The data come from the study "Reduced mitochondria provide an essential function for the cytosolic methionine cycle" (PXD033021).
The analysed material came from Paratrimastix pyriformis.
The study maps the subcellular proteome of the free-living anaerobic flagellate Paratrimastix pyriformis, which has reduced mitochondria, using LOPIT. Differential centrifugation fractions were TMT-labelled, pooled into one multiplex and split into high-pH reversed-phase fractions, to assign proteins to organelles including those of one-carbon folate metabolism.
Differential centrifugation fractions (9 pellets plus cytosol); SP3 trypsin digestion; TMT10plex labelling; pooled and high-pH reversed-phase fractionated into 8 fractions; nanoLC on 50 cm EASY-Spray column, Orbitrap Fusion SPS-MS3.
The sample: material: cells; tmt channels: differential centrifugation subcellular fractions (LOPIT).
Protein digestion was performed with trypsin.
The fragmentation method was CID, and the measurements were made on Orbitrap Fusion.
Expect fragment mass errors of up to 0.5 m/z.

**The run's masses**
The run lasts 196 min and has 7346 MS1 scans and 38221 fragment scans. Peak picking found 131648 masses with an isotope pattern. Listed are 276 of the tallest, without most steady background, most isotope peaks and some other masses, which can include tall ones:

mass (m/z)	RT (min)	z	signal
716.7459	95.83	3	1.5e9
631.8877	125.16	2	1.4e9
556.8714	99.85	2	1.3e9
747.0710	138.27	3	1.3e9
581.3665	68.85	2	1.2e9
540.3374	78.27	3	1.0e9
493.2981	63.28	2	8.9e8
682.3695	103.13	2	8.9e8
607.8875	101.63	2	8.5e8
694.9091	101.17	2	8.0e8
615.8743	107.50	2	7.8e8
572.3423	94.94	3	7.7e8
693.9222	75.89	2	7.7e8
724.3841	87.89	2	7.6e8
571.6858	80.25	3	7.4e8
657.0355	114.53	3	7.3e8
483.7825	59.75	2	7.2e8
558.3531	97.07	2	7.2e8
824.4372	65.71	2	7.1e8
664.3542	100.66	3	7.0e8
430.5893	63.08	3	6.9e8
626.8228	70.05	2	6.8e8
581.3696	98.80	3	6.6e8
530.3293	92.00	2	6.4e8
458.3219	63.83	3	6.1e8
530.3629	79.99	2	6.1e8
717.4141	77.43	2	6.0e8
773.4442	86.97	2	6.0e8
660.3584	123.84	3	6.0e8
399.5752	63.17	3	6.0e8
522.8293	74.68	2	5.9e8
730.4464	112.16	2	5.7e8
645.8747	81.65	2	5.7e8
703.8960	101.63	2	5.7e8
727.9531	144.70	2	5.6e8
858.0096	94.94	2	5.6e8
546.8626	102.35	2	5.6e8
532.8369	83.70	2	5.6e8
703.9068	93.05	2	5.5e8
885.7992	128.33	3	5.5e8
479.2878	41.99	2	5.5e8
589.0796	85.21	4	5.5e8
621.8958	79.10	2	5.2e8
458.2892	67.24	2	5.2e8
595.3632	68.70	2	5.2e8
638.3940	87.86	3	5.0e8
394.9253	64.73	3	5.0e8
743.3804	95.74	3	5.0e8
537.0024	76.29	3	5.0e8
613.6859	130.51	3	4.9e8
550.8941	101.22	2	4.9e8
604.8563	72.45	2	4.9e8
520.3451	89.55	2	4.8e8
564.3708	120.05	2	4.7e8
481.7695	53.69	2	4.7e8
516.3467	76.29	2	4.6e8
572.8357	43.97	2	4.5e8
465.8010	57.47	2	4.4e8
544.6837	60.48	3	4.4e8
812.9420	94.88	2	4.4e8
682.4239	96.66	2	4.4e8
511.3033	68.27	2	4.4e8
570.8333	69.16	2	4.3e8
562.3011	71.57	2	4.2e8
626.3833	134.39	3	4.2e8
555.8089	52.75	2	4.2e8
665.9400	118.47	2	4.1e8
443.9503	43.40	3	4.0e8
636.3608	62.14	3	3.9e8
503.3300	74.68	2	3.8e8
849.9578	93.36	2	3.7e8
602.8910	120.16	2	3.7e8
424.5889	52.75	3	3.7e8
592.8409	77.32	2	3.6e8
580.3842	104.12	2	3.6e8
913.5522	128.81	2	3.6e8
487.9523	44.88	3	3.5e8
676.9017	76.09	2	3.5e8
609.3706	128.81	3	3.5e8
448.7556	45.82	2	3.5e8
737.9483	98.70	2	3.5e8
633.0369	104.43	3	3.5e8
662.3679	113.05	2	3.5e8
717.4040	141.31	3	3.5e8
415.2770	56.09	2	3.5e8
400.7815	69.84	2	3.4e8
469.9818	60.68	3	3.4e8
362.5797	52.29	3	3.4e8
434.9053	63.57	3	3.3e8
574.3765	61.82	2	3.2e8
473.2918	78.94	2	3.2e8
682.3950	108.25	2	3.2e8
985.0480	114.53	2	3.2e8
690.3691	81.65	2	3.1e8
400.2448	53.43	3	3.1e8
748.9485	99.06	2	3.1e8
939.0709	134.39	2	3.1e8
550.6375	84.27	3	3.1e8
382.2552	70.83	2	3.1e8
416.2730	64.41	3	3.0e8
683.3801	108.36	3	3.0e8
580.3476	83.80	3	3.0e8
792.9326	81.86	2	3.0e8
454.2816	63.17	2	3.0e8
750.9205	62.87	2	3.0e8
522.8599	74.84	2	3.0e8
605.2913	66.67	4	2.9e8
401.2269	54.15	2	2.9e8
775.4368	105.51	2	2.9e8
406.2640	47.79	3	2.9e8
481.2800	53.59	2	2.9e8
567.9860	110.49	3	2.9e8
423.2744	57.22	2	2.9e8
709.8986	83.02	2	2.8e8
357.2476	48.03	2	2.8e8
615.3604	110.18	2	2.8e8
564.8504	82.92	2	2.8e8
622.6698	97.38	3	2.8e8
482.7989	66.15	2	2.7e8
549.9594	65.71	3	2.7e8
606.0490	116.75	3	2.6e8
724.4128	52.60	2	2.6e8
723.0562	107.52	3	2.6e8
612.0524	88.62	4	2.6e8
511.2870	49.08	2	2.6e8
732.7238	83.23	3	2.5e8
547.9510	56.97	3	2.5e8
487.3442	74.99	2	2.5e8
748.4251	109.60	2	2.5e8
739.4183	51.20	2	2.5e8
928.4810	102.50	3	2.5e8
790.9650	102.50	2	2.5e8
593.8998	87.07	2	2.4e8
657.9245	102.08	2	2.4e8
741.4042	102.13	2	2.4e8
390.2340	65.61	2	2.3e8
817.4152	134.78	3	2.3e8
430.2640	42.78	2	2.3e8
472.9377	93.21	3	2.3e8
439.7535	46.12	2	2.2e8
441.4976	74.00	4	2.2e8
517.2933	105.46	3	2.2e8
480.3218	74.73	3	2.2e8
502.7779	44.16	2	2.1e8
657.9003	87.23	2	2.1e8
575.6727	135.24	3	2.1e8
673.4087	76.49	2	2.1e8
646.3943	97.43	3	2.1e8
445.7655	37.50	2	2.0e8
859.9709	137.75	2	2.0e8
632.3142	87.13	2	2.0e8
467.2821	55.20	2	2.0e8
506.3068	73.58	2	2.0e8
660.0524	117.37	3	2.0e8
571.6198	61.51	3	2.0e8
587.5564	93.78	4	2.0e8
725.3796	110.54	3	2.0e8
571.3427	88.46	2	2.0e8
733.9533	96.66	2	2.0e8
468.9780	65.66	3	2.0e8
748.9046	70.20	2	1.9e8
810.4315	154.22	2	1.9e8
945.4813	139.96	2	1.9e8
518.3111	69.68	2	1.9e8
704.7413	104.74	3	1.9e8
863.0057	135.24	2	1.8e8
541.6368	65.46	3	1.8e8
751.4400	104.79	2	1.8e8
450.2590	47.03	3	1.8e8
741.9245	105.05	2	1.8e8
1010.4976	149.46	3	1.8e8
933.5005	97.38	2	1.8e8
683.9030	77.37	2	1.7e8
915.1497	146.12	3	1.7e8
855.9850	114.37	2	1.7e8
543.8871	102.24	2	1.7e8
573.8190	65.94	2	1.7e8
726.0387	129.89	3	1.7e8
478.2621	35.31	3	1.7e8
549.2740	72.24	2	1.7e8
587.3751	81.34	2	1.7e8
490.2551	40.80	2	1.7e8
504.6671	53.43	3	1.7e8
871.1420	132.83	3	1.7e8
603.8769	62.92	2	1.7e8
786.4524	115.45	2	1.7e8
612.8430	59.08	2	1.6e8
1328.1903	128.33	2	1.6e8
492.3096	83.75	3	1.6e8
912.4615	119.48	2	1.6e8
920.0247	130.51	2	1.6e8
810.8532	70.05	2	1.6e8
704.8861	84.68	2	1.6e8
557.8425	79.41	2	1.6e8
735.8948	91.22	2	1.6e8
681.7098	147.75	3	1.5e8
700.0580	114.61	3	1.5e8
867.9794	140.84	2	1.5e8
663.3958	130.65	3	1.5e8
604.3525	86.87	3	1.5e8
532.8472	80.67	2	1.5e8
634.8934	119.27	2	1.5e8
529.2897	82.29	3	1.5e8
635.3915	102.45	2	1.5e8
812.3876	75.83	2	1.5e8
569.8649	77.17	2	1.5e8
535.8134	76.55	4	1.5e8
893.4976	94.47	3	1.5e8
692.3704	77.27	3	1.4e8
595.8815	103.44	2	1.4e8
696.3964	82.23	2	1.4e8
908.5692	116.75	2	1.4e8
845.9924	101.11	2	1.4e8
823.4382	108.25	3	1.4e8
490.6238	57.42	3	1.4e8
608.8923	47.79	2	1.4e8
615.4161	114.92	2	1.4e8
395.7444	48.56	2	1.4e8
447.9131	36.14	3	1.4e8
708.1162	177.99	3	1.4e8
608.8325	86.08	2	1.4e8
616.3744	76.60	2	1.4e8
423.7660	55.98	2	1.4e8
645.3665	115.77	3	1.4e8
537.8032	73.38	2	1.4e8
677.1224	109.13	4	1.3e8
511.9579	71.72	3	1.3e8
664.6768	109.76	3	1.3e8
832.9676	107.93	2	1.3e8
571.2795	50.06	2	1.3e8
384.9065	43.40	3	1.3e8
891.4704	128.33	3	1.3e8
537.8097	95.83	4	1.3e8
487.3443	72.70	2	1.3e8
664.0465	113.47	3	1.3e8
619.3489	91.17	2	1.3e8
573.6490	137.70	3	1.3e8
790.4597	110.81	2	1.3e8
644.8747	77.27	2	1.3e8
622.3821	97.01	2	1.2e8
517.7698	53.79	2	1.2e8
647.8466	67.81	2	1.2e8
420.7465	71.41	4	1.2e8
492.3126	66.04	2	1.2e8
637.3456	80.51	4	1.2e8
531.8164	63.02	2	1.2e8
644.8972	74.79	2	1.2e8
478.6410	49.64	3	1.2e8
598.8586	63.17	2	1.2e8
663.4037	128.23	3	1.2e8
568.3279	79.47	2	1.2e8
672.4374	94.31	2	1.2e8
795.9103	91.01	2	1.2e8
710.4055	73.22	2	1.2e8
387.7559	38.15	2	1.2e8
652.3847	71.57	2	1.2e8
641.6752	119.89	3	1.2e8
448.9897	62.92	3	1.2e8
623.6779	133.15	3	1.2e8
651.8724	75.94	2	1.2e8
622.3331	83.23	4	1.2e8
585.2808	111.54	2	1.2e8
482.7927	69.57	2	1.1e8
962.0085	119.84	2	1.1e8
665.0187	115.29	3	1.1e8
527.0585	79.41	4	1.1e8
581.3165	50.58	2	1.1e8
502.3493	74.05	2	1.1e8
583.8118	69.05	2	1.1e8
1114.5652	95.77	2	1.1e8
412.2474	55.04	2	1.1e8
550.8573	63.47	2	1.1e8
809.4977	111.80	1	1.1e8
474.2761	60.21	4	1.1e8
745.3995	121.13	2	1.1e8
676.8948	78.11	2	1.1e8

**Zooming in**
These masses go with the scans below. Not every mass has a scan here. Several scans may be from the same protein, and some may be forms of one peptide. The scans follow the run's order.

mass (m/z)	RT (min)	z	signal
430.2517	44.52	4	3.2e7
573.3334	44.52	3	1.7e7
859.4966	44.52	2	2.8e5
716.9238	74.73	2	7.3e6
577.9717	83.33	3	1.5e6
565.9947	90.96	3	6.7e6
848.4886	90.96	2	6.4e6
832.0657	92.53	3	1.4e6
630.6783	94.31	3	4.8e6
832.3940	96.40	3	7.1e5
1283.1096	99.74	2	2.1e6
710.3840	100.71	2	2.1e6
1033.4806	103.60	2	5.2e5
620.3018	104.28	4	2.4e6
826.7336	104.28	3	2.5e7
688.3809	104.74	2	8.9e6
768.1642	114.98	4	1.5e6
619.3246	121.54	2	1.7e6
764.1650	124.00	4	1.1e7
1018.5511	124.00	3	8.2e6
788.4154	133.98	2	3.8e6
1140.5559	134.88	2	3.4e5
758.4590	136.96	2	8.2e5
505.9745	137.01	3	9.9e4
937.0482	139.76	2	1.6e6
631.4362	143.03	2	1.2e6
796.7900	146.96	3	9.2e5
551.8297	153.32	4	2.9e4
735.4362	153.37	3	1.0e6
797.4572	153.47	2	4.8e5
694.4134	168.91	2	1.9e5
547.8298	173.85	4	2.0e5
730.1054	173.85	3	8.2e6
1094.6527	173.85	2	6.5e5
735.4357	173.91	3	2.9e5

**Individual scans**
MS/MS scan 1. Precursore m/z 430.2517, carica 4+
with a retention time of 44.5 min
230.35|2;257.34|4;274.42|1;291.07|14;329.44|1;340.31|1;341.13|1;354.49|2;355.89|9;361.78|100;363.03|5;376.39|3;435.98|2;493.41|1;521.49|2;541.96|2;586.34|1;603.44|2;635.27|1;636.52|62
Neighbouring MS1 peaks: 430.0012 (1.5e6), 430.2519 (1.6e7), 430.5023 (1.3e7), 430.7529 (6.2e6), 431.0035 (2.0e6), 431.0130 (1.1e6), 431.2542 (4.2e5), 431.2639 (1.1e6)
Assignments: {"y1": 376.39, "y2++": 257.34, "y5++": 541.96, "y5+++": 361.78, "b4": 636.52, "y5-H2O+++": 355.89}
Peptide: [TMT6plex]-GAYDPDK[TMT6plex]HK[TMT6plex]
Confidence: fairly confident
Source protein: Trehalase (PAPYR_6111, A0ABQ8UFV5)

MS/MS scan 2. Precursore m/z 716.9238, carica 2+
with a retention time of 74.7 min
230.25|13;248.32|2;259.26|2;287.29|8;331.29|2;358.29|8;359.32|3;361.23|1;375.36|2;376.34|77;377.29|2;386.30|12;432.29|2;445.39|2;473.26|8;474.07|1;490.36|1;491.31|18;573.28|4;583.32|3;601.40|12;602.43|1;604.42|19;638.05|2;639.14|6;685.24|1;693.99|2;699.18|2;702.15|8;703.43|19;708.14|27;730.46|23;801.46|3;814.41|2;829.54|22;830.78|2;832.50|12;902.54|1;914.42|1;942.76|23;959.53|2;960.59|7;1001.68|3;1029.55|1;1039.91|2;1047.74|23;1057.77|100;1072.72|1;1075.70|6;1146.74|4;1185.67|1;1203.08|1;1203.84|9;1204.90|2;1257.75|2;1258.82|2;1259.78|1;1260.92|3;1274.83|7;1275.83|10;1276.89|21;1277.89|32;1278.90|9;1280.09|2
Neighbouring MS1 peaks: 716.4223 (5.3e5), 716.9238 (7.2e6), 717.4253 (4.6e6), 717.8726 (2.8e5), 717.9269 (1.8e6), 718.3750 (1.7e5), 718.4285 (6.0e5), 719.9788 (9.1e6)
Assignments: {"y1": 376.34, "y2": 491.31, "y3": 604.42, "y4": 703.43, "y5": 832.50, "y6": 960.59, "y7": 1047.74, "y8": 1146.74, "b1": 287.29, "b2": 386.30, "b3": 473.26, "b4": 601.40, "b5": 730.46, "b6": 829.54, "b8": 1057.77, "y5-H2O": 814.41, "b4-H2O": 583.32, "a6": 801.46, "a2 or y1-H2O": 358.29, "p-H2O++": 708.14, "y1 M+1": 377.29, "b3 M+1": 474.07, "b4 M+1": 602.43}
Peptide: [TMT6plex]-GVSQEVIDK[TMT6plex]
Confidence: confident
Source protein: Trehalase (PAPYR_6111, A0ABQ8UFV5)

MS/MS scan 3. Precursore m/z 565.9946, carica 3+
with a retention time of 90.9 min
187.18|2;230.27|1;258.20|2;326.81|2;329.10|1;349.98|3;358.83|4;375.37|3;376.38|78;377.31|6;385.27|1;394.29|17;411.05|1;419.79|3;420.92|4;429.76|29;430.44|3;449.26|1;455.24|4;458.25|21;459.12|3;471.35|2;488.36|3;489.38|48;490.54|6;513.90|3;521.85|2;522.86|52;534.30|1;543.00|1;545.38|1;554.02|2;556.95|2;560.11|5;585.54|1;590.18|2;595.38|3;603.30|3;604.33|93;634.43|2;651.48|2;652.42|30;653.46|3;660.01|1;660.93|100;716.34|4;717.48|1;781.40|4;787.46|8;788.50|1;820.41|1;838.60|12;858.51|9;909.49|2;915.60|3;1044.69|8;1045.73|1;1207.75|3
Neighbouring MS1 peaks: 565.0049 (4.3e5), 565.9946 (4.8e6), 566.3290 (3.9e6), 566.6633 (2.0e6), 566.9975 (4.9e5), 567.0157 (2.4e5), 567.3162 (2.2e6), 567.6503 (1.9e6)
Assignments: {"y1": 376.38, "y2": 489.38, "y3": 652.42, "y3++": 326.81, "y4": 781.40, "y5": 838.60, "y5++": 419.79, "y6": 909.49, "y6++": 455.24, "b5": 603.30, "b6": 716.34, "b6++": 358.83, "b7": 787.46, "b7++": 394.29, "b8": 858.51, "b8++": 429.76, "b9": 915.60, "b9++": 458.25, "b10": 1044.69, "b10++": 522.86, "b11": 1207.75, "b11++": 604.33, "b12++": 660.93, "y3-H2O": 634.43, "b8-H2O++": 420.92, "b10-H2O++": 513.90, "b11-H2O++": 595.38, "p-H2O+++": 560.11, "y1 M+1": 377.31, "y2 M+1": 490.54, "y3 M+1": 653.46, "b6 M+1": 717.48, "b7 M+1": 788.50, "b10 M+1": 1045.73}
Peptide: [TMT6plex]-GSAGTLAAGEYLK[TMT6plex]
Confidence: confident
Source protein: Trehalase (PAPYR_6111, A0ABQ8UFV5)

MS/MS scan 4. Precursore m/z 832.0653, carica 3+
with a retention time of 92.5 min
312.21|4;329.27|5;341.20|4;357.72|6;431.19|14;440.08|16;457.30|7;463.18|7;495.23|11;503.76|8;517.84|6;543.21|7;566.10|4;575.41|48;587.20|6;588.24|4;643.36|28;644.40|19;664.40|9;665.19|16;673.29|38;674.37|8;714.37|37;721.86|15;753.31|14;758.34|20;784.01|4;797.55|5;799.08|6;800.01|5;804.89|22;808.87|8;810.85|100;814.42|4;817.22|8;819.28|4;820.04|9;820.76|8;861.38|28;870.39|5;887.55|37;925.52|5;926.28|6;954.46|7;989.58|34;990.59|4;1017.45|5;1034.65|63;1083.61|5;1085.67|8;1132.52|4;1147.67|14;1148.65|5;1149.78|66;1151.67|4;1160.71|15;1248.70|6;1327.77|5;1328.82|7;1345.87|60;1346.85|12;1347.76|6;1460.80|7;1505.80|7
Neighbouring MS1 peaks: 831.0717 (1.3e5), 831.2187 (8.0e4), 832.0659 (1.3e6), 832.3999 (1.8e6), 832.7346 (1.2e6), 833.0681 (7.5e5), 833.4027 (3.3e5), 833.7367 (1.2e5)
Assignments: {"y2": 312.21, "y4": 440.08, "y5": 587.20, "y7": 758.34, "y8": 887.55, "y9": 1034.65, "y9++": 517.84, "y10": 1147.67, "y11": 1248.70, "y12": 1345.87, "y12++": 673.29, "y13": 1505.80, "y13++": 753.31, "b1": 329.27, "b3": 457.30, "b5": 643.36, "b6": 714.37, "b7": 861.38, "b8": 989.58, "b8++": 495.23, "b9": 1149.78, "b9++": 575.41, "b12": 1460.80, "b16++": 954.46, "b20++": 1160.71, "y8-NH3": 870.39, "y9-NH3": 1017.45, "y12-H2O": 1327.77, "y12-H2O++": 664.40, "b9-NH3": 1132.52, "b12-H2O++": 721.86, "b20-H2O++": 1151.67, "b8 M+1": 990.59, "y10 M+1": 1148.65, "y12 M+1": 1346.85}
Peptide: [TMT6plex]-VGAGEAM[Oxidation]QC[Carbamidomethyl]PTLFENGFGAHR
Confidence: confident
Source protein: Trehalase (PAPYR_6111, A0ABQ8UFV5)

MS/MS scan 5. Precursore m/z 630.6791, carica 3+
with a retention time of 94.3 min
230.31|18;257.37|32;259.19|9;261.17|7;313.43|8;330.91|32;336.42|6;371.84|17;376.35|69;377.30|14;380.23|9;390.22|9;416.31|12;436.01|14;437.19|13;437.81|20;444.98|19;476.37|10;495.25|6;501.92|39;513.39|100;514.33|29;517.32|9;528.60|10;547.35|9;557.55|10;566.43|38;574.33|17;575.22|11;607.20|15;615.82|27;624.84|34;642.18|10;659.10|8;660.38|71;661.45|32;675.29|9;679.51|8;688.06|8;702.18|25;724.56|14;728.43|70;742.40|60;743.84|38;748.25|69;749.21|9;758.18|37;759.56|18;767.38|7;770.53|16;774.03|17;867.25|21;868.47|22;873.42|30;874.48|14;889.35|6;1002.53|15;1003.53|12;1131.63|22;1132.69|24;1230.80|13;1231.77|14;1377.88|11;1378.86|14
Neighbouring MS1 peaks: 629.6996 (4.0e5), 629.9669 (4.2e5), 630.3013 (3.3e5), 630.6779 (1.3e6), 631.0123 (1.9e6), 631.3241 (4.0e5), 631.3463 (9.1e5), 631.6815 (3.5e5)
Assignments: {"y1": 376.35, "y2": 513.39, "y2++": 257.37, "y3": 660.38, "y3++": 330.91, "y4": 759.56, "y4++": 380.23, "y5++": 444.98, "y9++": 659.10, "b2": 416.31, "b3": 517.32, "b3++": 259.19, "b4": 574.33, "b5++": 336.42, "b6": 742.40, "b6++": 371.84, "b7": 873.42, "b8": 1002.53, "b8++": 501.92, "b9": 1131.63, "b9++": 566.43, "b10": 1230.80, "b10++": 615.82, "b11": 1377.88, "b12++": 758.18, "y2-H2O": 495.25, "b9-H2O++": 557.55, "p-H2O+++": 624.84, "y1 M+1": 377.30, "y2 M+1": 514.33, "y3 M+1": 661.45, "b7 M+1": 874.48, "b8 M+1": 1003.53}
Peptide: [TMT6plex]-SVTGPAMEEVFHK[TMT6plex]
Confidence: confident
Source protein: Trehalase (PAPYR_6111, A0ABQ8UFV5)

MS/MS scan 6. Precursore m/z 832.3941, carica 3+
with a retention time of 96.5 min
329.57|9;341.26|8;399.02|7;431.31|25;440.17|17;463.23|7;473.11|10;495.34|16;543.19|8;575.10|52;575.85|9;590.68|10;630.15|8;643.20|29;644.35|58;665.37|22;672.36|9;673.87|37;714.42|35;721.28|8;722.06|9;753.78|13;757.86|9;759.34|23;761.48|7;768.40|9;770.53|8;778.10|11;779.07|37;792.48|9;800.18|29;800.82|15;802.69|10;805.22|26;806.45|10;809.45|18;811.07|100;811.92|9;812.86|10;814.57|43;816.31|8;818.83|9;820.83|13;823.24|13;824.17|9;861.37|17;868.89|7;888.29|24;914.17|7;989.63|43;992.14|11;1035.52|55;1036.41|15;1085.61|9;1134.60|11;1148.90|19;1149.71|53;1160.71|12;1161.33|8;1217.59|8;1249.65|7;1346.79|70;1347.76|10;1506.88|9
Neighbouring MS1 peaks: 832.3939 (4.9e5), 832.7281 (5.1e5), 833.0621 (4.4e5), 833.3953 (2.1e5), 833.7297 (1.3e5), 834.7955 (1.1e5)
Relative to scan 4, the neutral mass is about 0.99 Da heavier. The peaks in common include that scan's b5, b6, b7, b8, b9, y4 and y13++.
Assignments: {"y4": 440.17, "y6": 644.35, "y7": 759.34, "y8": 888.29, "y9": 1035.52, "y10++": 575.10, "y11": 1249.65, "y12": 1346.79, "y12++": 673.87, "y13": 1506.88, "y13++": 753.78, "b5": 643.20, "b6": 714.42, "b7": 861.37, "b8": 989.63, "b9": 1149.71, "b14++": 868.89, "b20++": 1161.33, "b12-H2O++": 722.06, "y9 M+1": 1036.41}
Peptide: [TMT6plex]-VGAGEAM[Oxidation]QC[Carbamidomethyl]PTLFEN[Deamidated]GFGAHR
Confidence: confident
Source protein: Trehalase (PAPYR_6111, A0ABQ8UFV5)

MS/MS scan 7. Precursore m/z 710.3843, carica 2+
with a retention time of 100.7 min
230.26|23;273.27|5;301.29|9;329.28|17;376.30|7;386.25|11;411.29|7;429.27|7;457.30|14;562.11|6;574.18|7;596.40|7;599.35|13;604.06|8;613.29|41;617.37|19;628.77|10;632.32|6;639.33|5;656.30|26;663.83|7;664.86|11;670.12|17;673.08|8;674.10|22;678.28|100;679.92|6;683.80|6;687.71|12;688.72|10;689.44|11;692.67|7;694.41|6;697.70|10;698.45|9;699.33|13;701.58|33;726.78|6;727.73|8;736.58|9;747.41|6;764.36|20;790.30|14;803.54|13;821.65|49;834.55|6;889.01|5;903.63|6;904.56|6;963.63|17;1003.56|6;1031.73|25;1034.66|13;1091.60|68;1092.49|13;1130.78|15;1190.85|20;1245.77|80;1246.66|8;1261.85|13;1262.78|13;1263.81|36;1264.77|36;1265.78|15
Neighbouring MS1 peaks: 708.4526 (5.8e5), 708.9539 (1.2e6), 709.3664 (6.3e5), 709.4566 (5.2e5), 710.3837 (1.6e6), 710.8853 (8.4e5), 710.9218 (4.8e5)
Assignments: {"y6": 656.30, "y7": 803.54, "y8": 963.63, "y9": 1034.66, "y10": 1091.60, "b1": 329.28, "b2": 386.25, "b3": 457.30, "b4": 617.37, "b5": 764.36, "b6": 821.65, "b8": 1031.73, "b9": 1130.78, "b10": 1245.77, "y2-NH3": 273.27, "y6-NH3": 639.33, "b5-NH3": 747.41, "a1": 301.29, "a3": 429.27, "a8": 1003.56, "y5 or b4-H2O": 599.35, "p-H2O++": 701.58, "y10 M+1": 1092.49, "b10 M+1": 1246.66}
Peptide: [TMT6plex]-VGAC[Carbamidomethyl]FGPLVDR
Confidence: confident
Source protein: Trehalase (PAPYR_6111, A0ABQ8UFV5)

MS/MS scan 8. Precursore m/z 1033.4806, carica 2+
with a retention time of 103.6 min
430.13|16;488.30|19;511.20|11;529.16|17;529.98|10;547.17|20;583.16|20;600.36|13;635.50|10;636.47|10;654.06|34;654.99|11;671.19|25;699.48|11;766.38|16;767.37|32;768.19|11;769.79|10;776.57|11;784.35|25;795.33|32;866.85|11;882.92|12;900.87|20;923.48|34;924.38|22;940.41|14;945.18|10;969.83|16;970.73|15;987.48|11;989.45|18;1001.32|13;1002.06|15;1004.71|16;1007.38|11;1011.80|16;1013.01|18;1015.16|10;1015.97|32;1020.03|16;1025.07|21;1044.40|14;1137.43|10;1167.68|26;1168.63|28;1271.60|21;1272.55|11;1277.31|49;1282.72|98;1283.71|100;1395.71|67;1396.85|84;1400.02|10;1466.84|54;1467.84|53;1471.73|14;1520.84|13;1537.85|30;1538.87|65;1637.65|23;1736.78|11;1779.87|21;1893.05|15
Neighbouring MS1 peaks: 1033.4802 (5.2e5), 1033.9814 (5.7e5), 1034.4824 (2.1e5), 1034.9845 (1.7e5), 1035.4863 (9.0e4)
Assignments: {"y4": 488.30, "y5": 635.50, "y6": 795.33, "y7": 923.48, "y9": 1167.68, "y10": 1282.72, "y11": 1395.71, "y12": 1466.84, "y13": 1537.85, "b4": 430.13, "b5": 529.16, "b6": 600.36, "b7": 671.19, "b8": 784.35, "b12": 1271.60, "b5-H2O": 511.20, "b6-NH3": 583.16, "b8-H2O": 766.38, "b8-NH3": 767.37, "b8-NH3 M+1": 768.19, "y7 M+1": 924.38, "b12 M+1": 1272.55, "y12 M+1": 1467.84}
Peptide: NTDVVAALDDEQC[Carbamidomethyl]M[Oxidation]SIIR
Confidence: confident
Source protein: Trehalase (PAPYR_6111, A0ABQ8UFV5)

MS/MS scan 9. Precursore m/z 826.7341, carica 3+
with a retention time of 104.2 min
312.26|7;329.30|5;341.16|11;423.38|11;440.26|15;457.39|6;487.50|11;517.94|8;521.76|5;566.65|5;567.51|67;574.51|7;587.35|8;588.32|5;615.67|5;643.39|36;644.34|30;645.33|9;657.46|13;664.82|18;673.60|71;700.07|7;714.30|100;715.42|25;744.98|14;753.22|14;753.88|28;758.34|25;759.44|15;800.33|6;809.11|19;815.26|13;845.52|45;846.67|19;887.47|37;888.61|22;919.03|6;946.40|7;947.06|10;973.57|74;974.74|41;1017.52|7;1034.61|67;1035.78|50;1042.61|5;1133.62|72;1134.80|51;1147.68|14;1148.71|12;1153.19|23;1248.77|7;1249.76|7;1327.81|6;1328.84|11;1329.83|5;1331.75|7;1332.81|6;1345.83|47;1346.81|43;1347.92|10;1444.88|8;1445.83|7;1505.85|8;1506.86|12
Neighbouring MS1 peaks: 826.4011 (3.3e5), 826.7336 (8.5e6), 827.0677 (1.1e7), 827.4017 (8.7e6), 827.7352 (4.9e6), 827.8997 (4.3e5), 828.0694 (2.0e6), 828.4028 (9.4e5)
Against scan 4, the neutral mass is about 15.99 Da lighter. Recurring here: that scan's y9, y9++, y10, y11, y12, y12++, y13 and y13++. Shifted by that mass, divided by the ion's charge: scan 4's b7 to 845.52, b8 to 973.57, b8++ to 487.50, b9 to 1133.62, b9++ to 567.51.
Assignments: {"y2": 312.26, "y4": 440.26, "y5": 587.35, "y6": 644.34, "y7": 758.34, "y8": 887.47, "y9": 1034.61, "y9++": 517.94, "y10": 1147.68, "y10++": 574.51, "y11": 1248.77, "y12": 1345.83, "y12++": 673.60, "y13": 1505.85, "y13++": 753.22, "b1": 329.30, "b3": 457.39, "b5": 643.39, "b7": 845.52, "b8": 973.57, "b8++": 487.50, "b9": 1133.62, "b9++": 567.51, "b11": 1331.75, "b12": 1444.88, "b16++": 946.40, "y9-NH3": 1017.52, "y12-H2O": 1327.81, "b11-H2O++": 657.46, "b7++ or y4-NH3": 423.38, "b6 or b12-H2O++": 714.30, "y6 M+1": 645.33, "y7 M+1": 759.44, "b7 M+1": 846.67, "y8 M+1": 888.61, "b8 M+1": 974.74, "y9 M+1": 1035.78, "b9 M+1": 1134.80, "y10 M+1": 1148.71, "b11 M+1": 1332.81, "y12 M+1": 1346.81, "b12 M+1": 1445.83}
Peptide: [TMT6plex]-VGAGEAMQC[Carbamidomethyl]PTLFENGFGAHR
Confidence: confident
Source protein: Trehalase (PAPYR_6111, A0ABQ8UFV5)

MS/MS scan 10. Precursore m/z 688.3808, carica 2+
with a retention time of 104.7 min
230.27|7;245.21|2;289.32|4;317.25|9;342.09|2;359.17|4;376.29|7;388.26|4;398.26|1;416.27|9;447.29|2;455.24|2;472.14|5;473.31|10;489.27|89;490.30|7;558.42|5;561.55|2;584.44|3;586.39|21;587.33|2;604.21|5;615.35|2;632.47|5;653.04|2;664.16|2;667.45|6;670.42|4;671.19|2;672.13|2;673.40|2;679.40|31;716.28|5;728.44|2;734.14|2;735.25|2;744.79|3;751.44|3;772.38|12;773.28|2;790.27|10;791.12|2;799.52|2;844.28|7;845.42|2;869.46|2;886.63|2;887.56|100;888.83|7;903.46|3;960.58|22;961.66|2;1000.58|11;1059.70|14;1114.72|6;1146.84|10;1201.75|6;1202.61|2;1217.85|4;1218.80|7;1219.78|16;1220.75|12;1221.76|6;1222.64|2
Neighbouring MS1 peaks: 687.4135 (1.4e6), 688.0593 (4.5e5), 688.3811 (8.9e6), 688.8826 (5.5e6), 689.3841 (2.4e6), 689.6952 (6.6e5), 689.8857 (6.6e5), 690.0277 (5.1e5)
Assignments: {"y3": 376.29, "y4": 489.27, "y5": 604.21, "y6": 790.27, "y7": 903.46, "y8": 960.58, "y9": 1059.70, "b1": 317.25, "b2": 416.27, "b3": 473.31, "b4": 586.39, "b6": 887.56, "b7": 1000.58, "b8": 1114.72, "b9": 1201.75, "y3-NH3": 359.17, "a1": 289.32, "a2": 388.26, "a4": 558.42, "b5 or y6-H2O": 772.38, "p-H2O++": 679.40, "y4 M+1": 490.30, "y6 M+1": 791.12, "y8 M+1": 961.66, "b9 M+1": 1202.61}
Peptide: [TMT6plex]-SVGLWDLNSR
Confidence: confident
Source protein: Trehalase (PAPYR_6111, A0ABQ8UFV5)

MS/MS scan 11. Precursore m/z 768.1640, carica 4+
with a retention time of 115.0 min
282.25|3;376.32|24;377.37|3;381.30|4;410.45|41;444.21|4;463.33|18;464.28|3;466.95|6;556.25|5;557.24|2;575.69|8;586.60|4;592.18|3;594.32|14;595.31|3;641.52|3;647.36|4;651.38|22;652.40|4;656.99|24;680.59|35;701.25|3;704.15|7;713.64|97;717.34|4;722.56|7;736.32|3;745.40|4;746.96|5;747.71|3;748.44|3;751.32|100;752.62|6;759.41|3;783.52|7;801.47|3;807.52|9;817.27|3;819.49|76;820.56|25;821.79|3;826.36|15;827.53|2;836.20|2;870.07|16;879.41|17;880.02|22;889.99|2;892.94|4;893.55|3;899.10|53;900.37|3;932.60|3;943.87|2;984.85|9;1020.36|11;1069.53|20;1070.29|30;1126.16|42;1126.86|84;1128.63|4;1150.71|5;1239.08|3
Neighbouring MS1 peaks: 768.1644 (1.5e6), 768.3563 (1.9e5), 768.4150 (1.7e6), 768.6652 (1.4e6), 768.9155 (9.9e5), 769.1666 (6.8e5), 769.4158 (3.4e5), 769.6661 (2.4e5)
Assignments: {"y1": 376.32, "y2": 463.33, "y3": 594.32, "y4": 651.38, "y5": 722.56, "y6": 819.49, "y6++": 410.45, "y7": 932.60, "y11++": 656.99, "b12++": 879.41, "b14++": 984.85, "b15++": 1020.36, "b16++": 1069.53, "b17++": 1126.16, "y6-H2O": 801.47, "b6-H2O": 745.40, "y1 M+1": 377.37, "y2 M+1": 464.28, "y3 M+1": 595.31, "y4 M+1": 652.40, "y6 M+1": 820.56}
Peptide: [TMT6plex]-GGAFNSC[Carbamidomethyl]LM[Oxidation]GC[Carbamidomethyl]K[TMT6plex]PIAVLPAGMSK[TMT6plex]
Confidence: confident
Source protein: Trehalase (PAPYR_6111, A0ABQ8UFV5)

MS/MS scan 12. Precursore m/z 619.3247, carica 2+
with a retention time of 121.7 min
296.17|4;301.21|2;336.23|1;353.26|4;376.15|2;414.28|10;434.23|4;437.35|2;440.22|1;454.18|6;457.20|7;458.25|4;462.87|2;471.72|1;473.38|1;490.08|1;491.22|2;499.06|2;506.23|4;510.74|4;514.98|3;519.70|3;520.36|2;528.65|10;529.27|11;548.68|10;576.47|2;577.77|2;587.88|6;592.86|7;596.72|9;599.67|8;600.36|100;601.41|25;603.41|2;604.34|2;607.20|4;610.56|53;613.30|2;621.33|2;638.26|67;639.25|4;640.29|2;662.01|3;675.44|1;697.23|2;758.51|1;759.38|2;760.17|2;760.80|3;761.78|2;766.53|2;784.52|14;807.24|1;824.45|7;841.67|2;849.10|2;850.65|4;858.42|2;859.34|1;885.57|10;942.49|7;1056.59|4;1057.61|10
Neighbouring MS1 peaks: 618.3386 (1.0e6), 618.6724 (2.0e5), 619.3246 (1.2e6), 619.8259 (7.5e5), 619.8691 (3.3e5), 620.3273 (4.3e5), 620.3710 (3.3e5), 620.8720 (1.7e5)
Assignments: {"y2": 296.17, "y3": 353.26, "y4": 454.18, "y6": 638.26, "y7": 824.45, "b2": 414.28, "b3": 600.36, "b5": 784.52, "b6": 885.57, "b7": 942.49, "b8": 1056.59, "b5-H2O": 766.53, "p-H2O++": 610.56, "b3 M+1": 601.41, "y6 M+1": 639.25}
Peptide: [TMT6plex]-ALWPSTGNY
Confidence: confident
Source protein: Trehalase (PAPYR_6111, A0ABQ8UFV5)

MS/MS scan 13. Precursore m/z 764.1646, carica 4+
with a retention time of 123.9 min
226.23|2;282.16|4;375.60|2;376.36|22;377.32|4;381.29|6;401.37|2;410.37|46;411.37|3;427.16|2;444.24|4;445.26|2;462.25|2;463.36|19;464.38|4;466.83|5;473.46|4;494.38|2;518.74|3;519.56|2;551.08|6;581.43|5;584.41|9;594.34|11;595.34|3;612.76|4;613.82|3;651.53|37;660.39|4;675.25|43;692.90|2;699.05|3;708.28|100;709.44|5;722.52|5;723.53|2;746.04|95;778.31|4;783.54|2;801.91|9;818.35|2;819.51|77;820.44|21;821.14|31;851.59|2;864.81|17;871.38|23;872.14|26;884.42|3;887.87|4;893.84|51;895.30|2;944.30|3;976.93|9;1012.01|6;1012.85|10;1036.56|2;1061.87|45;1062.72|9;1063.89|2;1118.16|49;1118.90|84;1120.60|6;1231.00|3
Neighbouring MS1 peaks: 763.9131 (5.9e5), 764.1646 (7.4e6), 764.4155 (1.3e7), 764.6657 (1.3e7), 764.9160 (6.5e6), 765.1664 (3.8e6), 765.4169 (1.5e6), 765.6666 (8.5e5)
Compared with scan 11, the neutral mass is about 16.00 Da lighter. The peaks in common include scan 11's y1, y2, y3, y4, y5, y6 and y6++. Moved by the same mass, divided by the ion's charge: that scan's b12++ to 871.38, b14++ to 976.93, b15++ to 1012.01, b16++ to 1061.87, b17++ to 1118.16.
Assignments: {"y1": 376.36, "y2": 463.36, "y3": 594.34, "y4": 651.53, "y5": 722.52, "y6": 819.51, "y6++": 410.37, "y7++": 466.83, "y14++": 944.30, "b8": 1036.56, "b9++": 584.41, "b12++": 871.38, "b14++": 976.93, "b15++": 1012.01, "b16++": 1061.87, "b17++": 1118.16, "y1 M+1": 377.32, "y2 M+1": 464.38, "y3 M+1": 595.34, "y5 M+1": 723.53, "y6 M+1": 820.44}
Peptide: [TMT6plex]-GGAFNSC[Carbamidomethyl]LMGC[Carbamidomethyl]K[TMT6plex]PIAVLPAGMSK[TMT6plex]
Confidence: confident
Source protein: Trehalase (PAPYR_6111, A0ABQ8UFV5)

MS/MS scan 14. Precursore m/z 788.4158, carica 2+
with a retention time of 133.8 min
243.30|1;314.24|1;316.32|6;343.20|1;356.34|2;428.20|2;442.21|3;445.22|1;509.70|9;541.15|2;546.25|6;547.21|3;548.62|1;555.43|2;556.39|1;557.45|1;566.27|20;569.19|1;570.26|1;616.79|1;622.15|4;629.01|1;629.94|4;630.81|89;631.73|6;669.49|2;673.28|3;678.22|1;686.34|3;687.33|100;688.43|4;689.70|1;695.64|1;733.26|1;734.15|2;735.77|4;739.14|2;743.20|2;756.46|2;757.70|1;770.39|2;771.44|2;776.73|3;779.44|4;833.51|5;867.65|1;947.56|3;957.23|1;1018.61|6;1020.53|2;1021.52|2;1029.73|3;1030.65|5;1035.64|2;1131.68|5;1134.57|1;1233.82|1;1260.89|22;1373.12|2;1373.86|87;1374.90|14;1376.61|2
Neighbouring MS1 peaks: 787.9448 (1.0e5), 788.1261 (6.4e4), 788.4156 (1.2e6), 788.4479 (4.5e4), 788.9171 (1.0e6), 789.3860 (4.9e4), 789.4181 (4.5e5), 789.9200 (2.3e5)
Assignments: {"b7": 833.51, "b8": 947.56, "b9": 1018.61, "b10": 1131.68, "b11": 1260.89, "b12": 1373.86, "p-H2O++": 779.44, "b12 M+1": 1374.90}
Peptide: [TMT6plex]-GGGFGEVNALEIPS
Confidence: confident
Source protein: Trehalase (PAPYR_6111, A0ABQ8UFV5)

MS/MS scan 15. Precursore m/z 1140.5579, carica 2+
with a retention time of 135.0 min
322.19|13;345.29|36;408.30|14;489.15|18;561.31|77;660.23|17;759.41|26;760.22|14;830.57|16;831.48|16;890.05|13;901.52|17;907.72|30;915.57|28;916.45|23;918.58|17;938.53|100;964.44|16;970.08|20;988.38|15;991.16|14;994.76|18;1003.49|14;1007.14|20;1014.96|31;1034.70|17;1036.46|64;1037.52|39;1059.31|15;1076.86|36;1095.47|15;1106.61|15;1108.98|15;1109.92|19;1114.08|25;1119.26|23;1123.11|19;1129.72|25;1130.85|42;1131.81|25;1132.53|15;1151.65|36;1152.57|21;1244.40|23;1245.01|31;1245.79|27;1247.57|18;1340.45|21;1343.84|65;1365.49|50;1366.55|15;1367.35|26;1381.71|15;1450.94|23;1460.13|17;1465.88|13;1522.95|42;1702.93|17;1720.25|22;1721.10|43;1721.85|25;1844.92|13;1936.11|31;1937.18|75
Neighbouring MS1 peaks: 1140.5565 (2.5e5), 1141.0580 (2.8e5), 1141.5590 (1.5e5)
Assignments: {"y7": 907.72, "y8": 1036.46, "y9": 1151.65, "y12": 1450.94, "y17": 1936.11, "b1": 345.29, "b3": 561.31, "b4": 660.23, "b5": 759.41, "b6": 830.57, "b7": 901.52, "b8": 1014.96, "b9": 1129.72, "y15-NH3": 1702.93, "b5 M+1": 760.22, "y8 M+1": 1037.52, "y9 M+1": 1152.57}
Peptide: [TMT6plex]-N[Deamidated]TDVVAALDDEQC[Carbamidomethyl]MSIIR
Confidence: confident
Source protein: Trehalase (PAPYR_6111, A0ABQ8UFV5)

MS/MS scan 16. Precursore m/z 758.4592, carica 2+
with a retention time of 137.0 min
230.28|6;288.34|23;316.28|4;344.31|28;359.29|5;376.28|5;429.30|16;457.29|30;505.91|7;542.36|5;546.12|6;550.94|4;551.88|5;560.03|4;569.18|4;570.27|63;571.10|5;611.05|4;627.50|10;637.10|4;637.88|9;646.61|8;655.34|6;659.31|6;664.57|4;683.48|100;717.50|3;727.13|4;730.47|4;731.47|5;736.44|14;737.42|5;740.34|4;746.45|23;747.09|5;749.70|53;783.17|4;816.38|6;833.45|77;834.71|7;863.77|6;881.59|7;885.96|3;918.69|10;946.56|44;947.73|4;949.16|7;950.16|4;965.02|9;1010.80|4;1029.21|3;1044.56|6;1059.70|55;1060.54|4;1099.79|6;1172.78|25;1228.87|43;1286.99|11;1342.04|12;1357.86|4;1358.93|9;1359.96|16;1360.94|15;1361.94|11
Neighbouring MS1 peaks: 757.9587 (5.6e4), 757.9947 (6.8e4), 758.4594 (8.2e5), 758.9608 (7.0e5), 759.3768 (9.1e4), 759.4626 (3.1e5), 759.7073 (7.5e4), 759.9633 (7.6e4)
Assignments: {"y2": 288.34, "y6": 736.44, "y7": 833.45, "y8": 946.56, "y9": 1059.70, "y10": 1172.78, "b1": 344.31, "b2": 457.29, "b3": 570.27, "b4": 683.48, "b6": 881.59, "b8": 1099.79, "b9": 1228.87, "b10": 1342.04, "y7-NH3": 816.38, "b7-H2O": 1010.80, "a1": 316.28, "a2": 429.30, "a3": 542.36, "p-H2O++": 749.70, "b3 M+1": 571.10, "y6 M+1": 737.42, "y8 M+1": 947.73, "y9 M+1": 1060.54}
Peptide: [TMT6plex]-NILLPTFAQ[Deamidated]LR
Confidence: confident
Source protein: Trehalase (PAPYR_6111, A0ABQ8UFV5)

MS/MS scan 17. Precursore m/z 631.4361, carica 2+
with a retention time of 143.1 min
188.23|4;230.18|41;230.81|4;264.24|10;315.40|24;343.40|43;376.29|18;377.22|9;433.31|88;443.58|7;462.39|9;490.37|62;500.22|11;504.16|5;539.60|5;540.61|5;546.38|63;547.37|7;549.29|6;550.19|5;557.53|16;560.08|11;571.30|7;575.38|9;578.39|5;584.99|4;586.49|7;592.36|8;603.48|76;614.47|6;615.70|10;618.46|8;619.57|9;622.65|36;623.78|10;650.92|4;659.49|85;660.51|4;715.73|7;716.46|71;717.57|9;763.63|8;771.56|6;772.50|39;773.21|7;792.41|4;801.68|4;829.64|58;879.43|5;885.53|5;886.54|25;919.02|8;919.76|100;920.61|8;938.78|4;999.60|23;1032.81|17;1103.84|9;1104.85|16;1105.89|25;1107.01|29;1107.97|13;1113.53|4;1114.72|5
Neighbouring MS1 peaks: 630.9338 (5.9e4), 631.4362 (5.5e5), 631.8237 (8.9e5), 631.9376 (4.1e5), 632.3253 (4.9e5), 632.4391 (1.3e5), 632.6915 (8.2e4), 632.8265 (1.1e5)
Assignments: {"y1": 376.29, "y2": 433.31, "y3": 546.38, "y4": 659.49, "y5": 772.50, "y6": 919.76, "b1": 343.40, "b2": 490.37, "b3": 603.48, "b4": 716.46, "b5": 829.64, "b6": 886.54, "a1": 315.40, "a2": 462.39, "a3": 575.38, "a5": 801.68, "p-H2O++": 622.65, "y3 M+1": 547.37, "y4 M+1": 660.51, "b4 M+1": 717.57, "y6 M+1": 920.61}
Peptide: [TMT6plex]-IFILLGK[TMT6plex]
Confidence: confident
Source protein: Trehalase (PAPYR_6111, A0ABQ8UFV5)

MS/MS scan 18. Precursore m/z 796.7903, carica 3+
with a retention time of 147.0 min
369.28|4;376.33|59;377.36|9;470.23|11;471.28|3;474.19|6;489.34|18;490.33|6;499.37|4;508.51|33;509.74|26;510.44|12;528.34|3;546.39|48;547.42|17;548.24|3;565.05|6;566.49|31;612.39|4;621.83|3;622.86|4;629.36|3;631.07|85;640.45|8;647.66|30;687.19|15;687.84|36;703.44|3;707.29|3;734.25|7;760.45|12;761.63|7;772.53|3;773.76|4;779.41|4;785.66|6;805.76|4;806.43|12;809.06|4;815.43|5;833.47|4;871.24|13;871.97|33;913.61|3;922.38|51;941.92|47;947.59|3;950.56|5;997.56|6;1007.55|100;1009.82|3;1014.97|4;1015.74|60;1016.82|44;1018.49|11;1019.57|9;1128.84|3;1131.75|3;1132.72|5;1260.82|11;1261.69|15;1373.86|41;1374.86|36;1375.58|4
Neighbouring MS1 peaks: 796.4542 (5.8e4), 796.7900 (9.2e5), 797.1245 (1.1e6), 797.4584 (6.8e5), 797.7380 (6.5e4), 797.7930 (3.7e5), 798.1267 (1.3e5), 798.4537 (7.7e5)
Against scan 14, the neutral mass is about 812.53 Da heavier. Shared peaks include that scan's b7, b8, b9, b10, b11 and b12.
Assignments: {"y1": 376.33, "y2": 489.34, "y3": 546.39, "y4": 647.66, "y5": 760.45, "y8": 1015.74, "y8++": 508.51, "y9": 1128.84, "y9++": 565.05, "b6": 734.25, "b7": 833.47, "b8": 947.59, "b9": 1018.49, "b10": 1131.75, "b10++": 566.49, "b11": 1260.82, "b11++": 631.07, "b12": 1373.86, "b12++": 687.84, "b14++": 779.41, "b16++": 871.97, "b17++": 922.38, "b18++": 950.56, "b19++": 1007.55, "y1 M+1": 377.36, "y2 M+1": 490.33, "y3 M+1": 547.42, "y5 M+1": 761.63, "y8 M+1": 1016.82, "b9 M+1": 1019.57, "b12 M+1": 1374.86}
Peptide: [TMT6plex]-GGGFGEVNALEIPSAITGIK[TMT6plex]
Confidence: confident
Source protein: Trehalase (PAPYR_6111, A0ABQ8UFV5)

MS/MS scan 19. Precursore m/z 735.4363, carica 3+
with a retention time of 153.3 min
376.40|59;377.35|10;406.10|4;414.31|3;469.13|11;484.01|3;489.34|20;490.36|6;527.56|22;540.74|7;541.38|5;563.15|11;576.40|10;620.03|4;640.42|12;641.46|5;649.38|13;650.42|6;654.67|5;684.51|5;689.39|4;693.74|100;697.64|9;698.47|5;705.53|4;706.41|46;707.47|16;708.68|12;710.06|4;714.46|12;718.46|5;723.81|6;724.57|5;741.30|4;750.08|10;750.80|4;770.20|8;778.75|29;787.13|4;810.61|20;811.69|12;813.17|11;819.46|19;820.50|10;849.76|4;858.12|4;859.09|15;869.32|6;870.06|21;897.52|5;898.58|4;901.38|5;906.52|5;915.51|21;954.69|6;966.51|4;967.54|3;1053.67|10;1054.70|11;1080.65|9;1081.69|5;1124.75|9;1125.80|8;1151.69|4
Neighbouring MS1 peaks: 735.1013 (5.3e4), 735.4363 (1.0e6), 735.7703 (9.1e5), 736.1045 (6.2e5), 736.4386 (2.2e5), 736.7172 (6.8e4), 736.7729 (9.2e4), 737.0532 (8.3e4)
Assignments: {"y1": 376.40, "y2": 489.34, "y3": 649.38, "y4": 706.41, "y5": 819.46, "y6": 966.51, "y7": 1080.65, "y7++": 540.74, "y8": 1151.69, "y8++": 576.40, "b2": 414.31, "b4": 640.42, "b6": 810.61, "b7": 897.52, "b8": 954.69, "b9": 1053.67, "b9++": 527.56, "b10": 1124.75, "b10++": 563.15, "b11++": 620.03, "b12++": 693.74, "b13++": 750.08, "b14++": 778.75, "b16++": 915.51, "y1 M+1": 377.35, "y2 M+1": 490.36, "b4 M+1": 641.46, "y3 M+1": 650.42, "y4 M+1": 707.47, "b6 M+1": 811.69, "y5 M+1": 820.50, "y7 M+1": 1081.69, "b10 M+1": 1125.80}
Peptide: [TMT6plex]-LALLGISGVANM[Oxidation]LGC[Carbamidomethyl]IK[TMT6plex]
Confidence: confident
Source protein: Trehalase (PAPYR_6111, A0ABQ8UFV5)

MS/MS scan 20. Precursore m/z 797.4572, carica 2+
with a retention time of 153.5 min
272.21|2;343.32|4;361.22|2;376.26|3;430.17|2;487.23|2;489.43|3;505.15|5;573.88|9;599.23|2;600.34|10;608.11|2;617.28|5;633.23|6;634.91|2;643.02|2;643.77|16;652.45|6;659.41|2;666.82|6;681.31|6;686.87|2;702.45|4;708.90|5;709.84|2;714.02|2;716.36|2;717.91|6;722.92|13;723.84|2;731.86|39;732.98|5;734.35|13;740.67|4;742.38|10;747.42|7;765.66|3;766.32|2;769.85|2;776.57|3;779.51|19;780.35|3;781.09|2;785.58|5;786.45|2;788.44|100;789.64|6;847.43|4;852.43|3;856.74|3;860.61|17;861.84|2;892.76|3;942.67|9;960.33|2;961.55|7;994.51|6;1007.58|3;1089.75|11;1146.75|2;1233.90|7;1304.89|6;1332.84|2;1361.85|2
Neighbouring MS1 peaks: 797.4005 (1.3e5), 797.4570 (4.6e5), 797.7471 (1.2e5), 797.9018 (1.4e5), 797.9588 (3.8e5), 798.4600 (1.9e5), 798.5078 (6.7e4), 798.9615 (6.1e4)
Assignments: {"y4": 361.22, "y6": 505.15, "y7": 633.23, "y8": 734.35, "y9": 847.43, "y10": 994.51, "b4": 600.34, "b5": 747.42, "b6": 860.61, "b7": 961.55, "b8": 1089.75, "b9": 1146.75, "b11": 1304.89, "b12": 1361.85, "y3-H2O": 272.21, "y8-H2O": 716.36, "p-H2O++": 788.44}
Peptide: [TMT6plex]-LSGIFLTQGSAGTL
Confidence: confident
Source protein: Trehalase (PAPYR_6111, A0ABQ8UFV5)

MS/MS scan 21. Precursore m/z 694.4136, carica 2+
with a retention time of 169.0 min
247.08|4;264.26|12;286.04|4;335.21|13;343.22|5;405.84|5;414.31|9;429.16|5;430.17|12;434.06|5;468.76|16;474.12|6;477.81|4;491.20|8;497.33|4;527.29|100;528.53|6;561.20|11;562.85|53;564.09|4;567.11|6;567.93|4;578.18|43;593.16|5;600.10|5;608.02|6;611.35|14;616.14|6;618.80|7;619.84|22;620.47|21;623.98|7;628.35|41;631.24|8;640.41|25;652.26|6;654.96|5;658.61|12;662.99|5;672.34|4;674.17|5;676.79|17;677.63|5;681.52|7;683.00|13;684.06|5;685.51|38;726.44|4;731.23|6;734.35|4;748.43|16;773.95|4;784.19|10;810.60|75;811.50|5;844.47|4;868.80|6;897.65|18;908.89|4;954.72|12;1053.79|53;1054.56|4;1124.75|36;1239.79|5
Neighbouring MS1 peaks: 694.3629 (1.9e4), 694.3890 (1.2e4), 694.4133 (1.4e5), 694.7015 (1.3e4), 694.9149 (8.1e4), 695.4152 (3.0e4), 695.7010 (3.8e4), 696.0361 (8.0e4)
Relative to scan 19, this peptide measures about 816.47 Da lighter. The peaks in common include that scan's b2, b4, b6, b7, b8, b9 and b10. Shifted by that mass: that scan's y7 to 264.26 (y2 here), y8 to 335.21 (y3 here).
Assignments: {"y2": 264.26, "y3": 335.21, "y5": 491.20, "y6": 578.18, "y8": 748.43, "b1": 343.22, "b2": 414.31, "b3": 527.29, "b4": 640.41, "b6": 810.60, "b7": 897.65, "b8": 954.72, "b9": 1053.79, "b10": 1124.75, "y2-NH3": 247.08, "y6-NH3": 561.20, "y9-NH3": 844.47, "p-H2O++": 685.51, "b6 M+1": 811.50}
Peptide: [TMT6plex]-LALLGISGVANM
Confidence: confident
Source protein: Trehalase (PAPYR_6111, A0ABQ8UFV5)

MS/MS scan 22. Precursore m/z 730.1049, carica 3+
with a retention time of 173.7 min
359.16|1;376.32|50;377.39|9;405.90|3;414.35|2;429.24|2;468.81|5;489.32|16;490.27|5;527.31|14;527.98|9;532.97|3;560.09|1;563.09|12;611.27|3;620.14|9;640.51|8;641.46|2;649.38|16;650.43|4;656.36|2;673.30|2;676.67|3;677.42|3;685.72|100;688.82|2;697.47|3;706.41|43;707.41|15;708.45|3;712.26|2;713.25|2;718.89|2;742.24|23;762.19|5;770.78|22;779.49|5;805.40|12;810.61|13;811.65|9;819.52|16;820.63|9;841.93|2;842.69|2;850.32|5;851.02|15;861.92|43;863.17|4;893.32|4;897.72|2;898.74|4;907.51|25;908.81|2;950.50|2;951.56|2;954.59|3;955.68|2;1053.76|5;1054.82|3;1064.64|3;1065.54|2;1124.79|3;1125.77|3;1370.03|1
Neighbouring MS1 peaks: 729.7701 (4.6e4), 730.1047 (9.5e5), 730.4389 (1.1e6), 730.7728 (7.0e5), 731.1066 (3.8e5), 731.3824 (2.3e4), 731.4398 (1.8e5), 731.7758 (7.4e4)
Compared with scan 19, the neutral mass is about 15.99 Da lighter. Shared peaks include that scan's b10, b10++, b11++, y1, y2, y3, y4 and y5. Moved by the same mass, divided by the ion's charge: that scan's b12++ to 685.72, b13++ to 742.24, b14++ to 770.78, b16++ to 907.51, y6 to 950.50.
Assignments: {"y1": 376.32, "y2": 489.32, "y3": 649.38, "y4": 706.41, "y5": 819.52, "y6": 950.50, "y7": 1064.64, "y7++": 532.97, "b2": 414.35, "b4": 640.51, "b5": 697.47, "b6": 810.61, "b7": 897.72, "b8": 954.59, "b9": 1053.76, "b10": 1124.79, "b10++": 563.09, "b11++": 620.14, "b12++": 685.72, "b13++": 742.24, "b14++": 770.78, "b16++": 907.51, "b8-H2O++": 468.81, "b3 or b9++": 527.31, "y1 M+1": 377.39, "y2 M+1": 490.27, "b4 M+1": 641.46, "y3 M+1": 650.43, "y4 M+1": 707.41, "b6 M+1": 811.65, "y5 M+1": 820.63, "y6 M+1": 951.56, "b9 M+1": 1054.82, "y7 M+1": 1065.54}
Peptide: [TMT6plex]-LALLGISGVANMLGC[Carbamidomethyl]IK[TMT6plex]
Confidence: confident
Source protein: Trehalase (PAPYR_6111, A0ABQ8UFV5)

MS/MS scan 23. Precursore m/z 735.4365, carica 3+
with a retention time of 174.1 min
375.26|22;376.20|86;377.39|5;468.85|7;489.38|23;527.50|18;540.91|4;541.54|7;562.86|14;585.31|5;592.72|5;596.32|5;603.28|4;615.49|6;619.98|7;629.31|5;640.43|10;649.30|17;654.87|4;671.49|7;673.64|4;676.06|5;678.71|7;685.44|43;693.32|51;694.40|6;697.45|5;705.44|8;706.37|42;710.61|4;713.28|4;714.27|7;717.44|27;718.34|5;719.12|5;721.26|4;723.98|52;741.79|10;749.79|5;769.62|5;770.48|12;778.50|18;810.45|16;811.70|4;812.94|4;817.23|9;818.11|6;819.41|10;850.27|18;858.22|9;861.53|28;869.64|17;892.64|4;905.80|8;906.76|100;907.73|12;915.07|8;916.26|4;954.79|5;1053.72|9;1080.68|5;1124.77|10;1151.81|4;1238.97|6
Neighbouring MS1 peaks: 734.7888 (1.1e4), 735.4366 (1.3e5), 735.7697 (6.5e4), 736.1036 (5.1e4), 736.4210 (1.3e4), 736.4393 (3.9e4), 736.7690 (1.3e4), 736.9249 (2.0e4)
Same precursor as scan 19, but 21 min later. The peaks in common include scan 19's b14++, b16++, y1, y2, y3, y4, y5 and y7.
Assignments: {"y1": 376.20, "y2": 489.38, "y3": 649.30, "y4": 706.37, "y5": 819.41, "y7": 1080.68, "b4": 640.43, "b5": 697.45, "b6": 810.45, "b9": 1053.72, "b10": 1124.77, "b10++": 562.86, "b11++": 619.98, "b12++": 693.32, "b14++": 778.50, "b16++": 915.07, "a7": 869.64, "b9++ or b3": 527.50, "y1 M+1": 377.39}
Peptide: [TMT6plex]-LALLGISGVANM[Oxidation]LGC[Carbamidomethyl]IK[TMT6plex]
Confidence: confident
Source protein: Trehalase (PAPYR_6111, A0ABQ8UFV5)

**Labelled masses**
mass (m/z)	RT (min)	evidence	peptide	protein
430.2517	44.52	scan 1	[TMT6plex]-GAYDPDK[TMT6plex]HK[TMT6plex]	Trehalase (A0ABQ8UFV5)
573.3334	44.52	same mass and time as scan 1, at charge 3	[TMT6plex]-GAYDPDK[TMT6plex]HK[TMT6plex]	Trehalase (A0ABQ8UFV5)
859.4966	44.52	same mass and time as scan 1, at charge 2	[TMT6plex]-GAYDPDK[TMT6plex]HK[TMT6plex]	Trehalase (A0ABQ8UFV5)
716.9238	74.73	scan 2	[TMT6plex]-GVSQEVIDK[TMT6plex]	Trehalase (A0ABQ8UFV5)
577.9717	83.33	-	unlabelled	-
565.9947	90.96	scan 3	[TMT6plex]-GSAGTLAAGEYLK[TMT6plex]	Trehalase (A0ABQ8UFV5)
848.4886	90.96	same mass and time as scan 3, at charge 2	[TMT6plex]-GSAGTLAAGEYLK[TMT6plex]	Trehalase (A0ABQ8UFV5)
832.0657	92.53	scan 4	[TMT6plex]-VGAGEAM[Oxidation]QC[Carbamidomethyl]PTLFENGFGAHR	Trehalase (A0ABQ8UFV5)
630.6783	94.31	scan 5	[TMT6plex]-SVTGPAMEEVFHK[TMT6plex]	Trehalase (A0ABQ8UFV5)
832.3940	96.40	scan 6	[TMT6plex]-VGAGEAM[Oxidation]QC[Carbamidomethyl]PTLFEN[Deamidated]GFGAHR	Trehalase (A0ABQ8UFV5)
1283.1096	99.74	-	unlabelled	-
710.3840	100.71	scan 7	[TMT6plex]-VGAC[Carbamidomethyl]FGPLVDR	Trehalase (A0ABQ8UFV5)
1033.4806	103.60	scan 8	NTDVVAALDDEQC[Carbamidomethyl]M[Oxidation]SIIR	Trehalase (A0ABQ8UFV5)
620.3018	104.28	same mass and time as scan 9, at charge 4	[TMT6plex]-VGAGEAMQC[Carbamidomethyl]PTLFENGFGAHR	Trehalase (A0ABQ8UFV5)
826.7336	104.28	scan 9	[TMT6plex]-VGAGEAMQC[Carbamidomethyl]PTLFENGFGAHR	Trehalase (A0ABQ8UFV5)
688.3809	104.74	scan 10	[TMT6plex]-SVGLWDLNSR	Trehalase (A0ABQ8UFV5)
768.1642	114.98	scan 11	[TMT6plex]-GGAFNSC[Carbamidomethyl]LM[Oxidation]GC[Carbamidomethyl]K[TMT6plex]PIAVLPAGMSK[TMT6plex]	Trehalase (A0ABQ8UFV5)
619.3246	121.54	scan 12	[TMT6plex]-ALWPSTGNY	Trehalase (A0ABQ8UFV5)
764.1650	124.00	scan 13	[TMT6plex]-GGAFNSC[Carbamidomethyl]LMGC[Carbamidomethyl]K[TMT6plex]PIAVLPAGMSK[TMT6plex]	Trehalase (A0ABQ8UFV5)
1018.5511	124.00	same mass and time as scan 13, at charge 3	[TMT6plex]-GGAFNSC[Carbamidomethyl]LMGC[Carbamidomethyl]K[TMT6plex]PIAVLPAGMSK[TMT6plex]	Trehalase (A0ABQ8UFV5)
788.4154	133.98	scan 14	[TMT6plex]-GGGFGEVNALEIPS	Trehalase (A0ABQ8UFV5)
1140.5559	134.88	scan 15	[TMT6plex]-N[Deamidated]TDVVAALDDEQC[Carbamidomethyl]MSIIR	Trehalase (A0ABQ8UFV5)
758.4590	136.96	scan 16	[TMT6plex]-NILLPTFAQ[Deamidated]LR	Trehalase (A0ABQ8UFV5)
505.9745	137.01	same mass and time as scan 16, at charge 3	[TMT6plex]-NILLPTFAQ[Deamidated]LR	Trehalase (A0ABQ8UFV5)
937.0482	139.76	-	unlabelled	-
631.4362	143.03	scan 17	[TMT6plex]-IFILLGK[TMT6plex]	Trehalase (A0ABQ8UFV5)
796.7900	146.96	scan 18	[TMT6plex]-GGGFGEVNALEIPSAITGIK[TMT6plex]	Trehalase (A0ABQ8UFV5)
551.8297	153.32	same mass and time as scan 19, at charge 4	[TMT6plex]-LALLGISGVANM[Oxidation]LGC[Carbamidomethyl]IK[TMT6plex]	Trehalase (A0ABQ8UFV5)
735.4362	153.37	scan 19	[TMT6plex]-LALLGISGVANM[Oxidation]LGC[Carbamidomethyl]IK[TMT6plex]	Trehalase (A0ABQ8UFV5)
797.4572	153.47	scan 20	[TMT6plex]-LSGIFLTQGSAGTL	Trehalase (A0ABQ8UFV5)
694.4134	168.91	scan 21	[TMT6plex]-LALLGISGVANM	Trehalase (A0ABQ8UFV5)
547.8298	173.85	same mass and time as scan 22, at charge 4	[TMT6plex]-LALLGISGVANMLGC[Carbamidomethyl]IK[TMT6plex]	Trehalase (A0ABQ8UFV5)
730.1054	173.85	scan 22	[TMT6plex]-LALLGISGVANMLGC[Carbamidomethyl]IK[TMT6plex]	Trehalase (A0ABQ8UFV5)
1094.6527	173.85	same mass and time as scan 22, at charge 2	[TMT6plex]-LALLGISGVANMLGC[Carbamidomethyl]IK[TMT6plex]	Trehalase (A0ABQ8UFV5)
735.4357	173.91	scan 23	[TMT6plex]-LALLGISGVANM[Oxidation]LGC[Carbamidomethyl]IK[TMT6plex]	Trehalase (A0ABQ8UFV5)

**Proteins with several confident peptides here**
- Scans 1, 2, 3, 4, 5, 6, 7, 8, 9, 10, 11, 12, 13, 14, 15, 16, 17, 18, 19, 20, 21, 22 and 23: 17 peptides of Trehalase (PAPYR_6111, A0ABQ8UFV5). These scans cover residues 596-606, 621-630, 645-664, 667-673, 682-692, 696-713, 716-738, 796-808, 816-836, 844-864, 881-898 and 913-938 of its 1071 residues.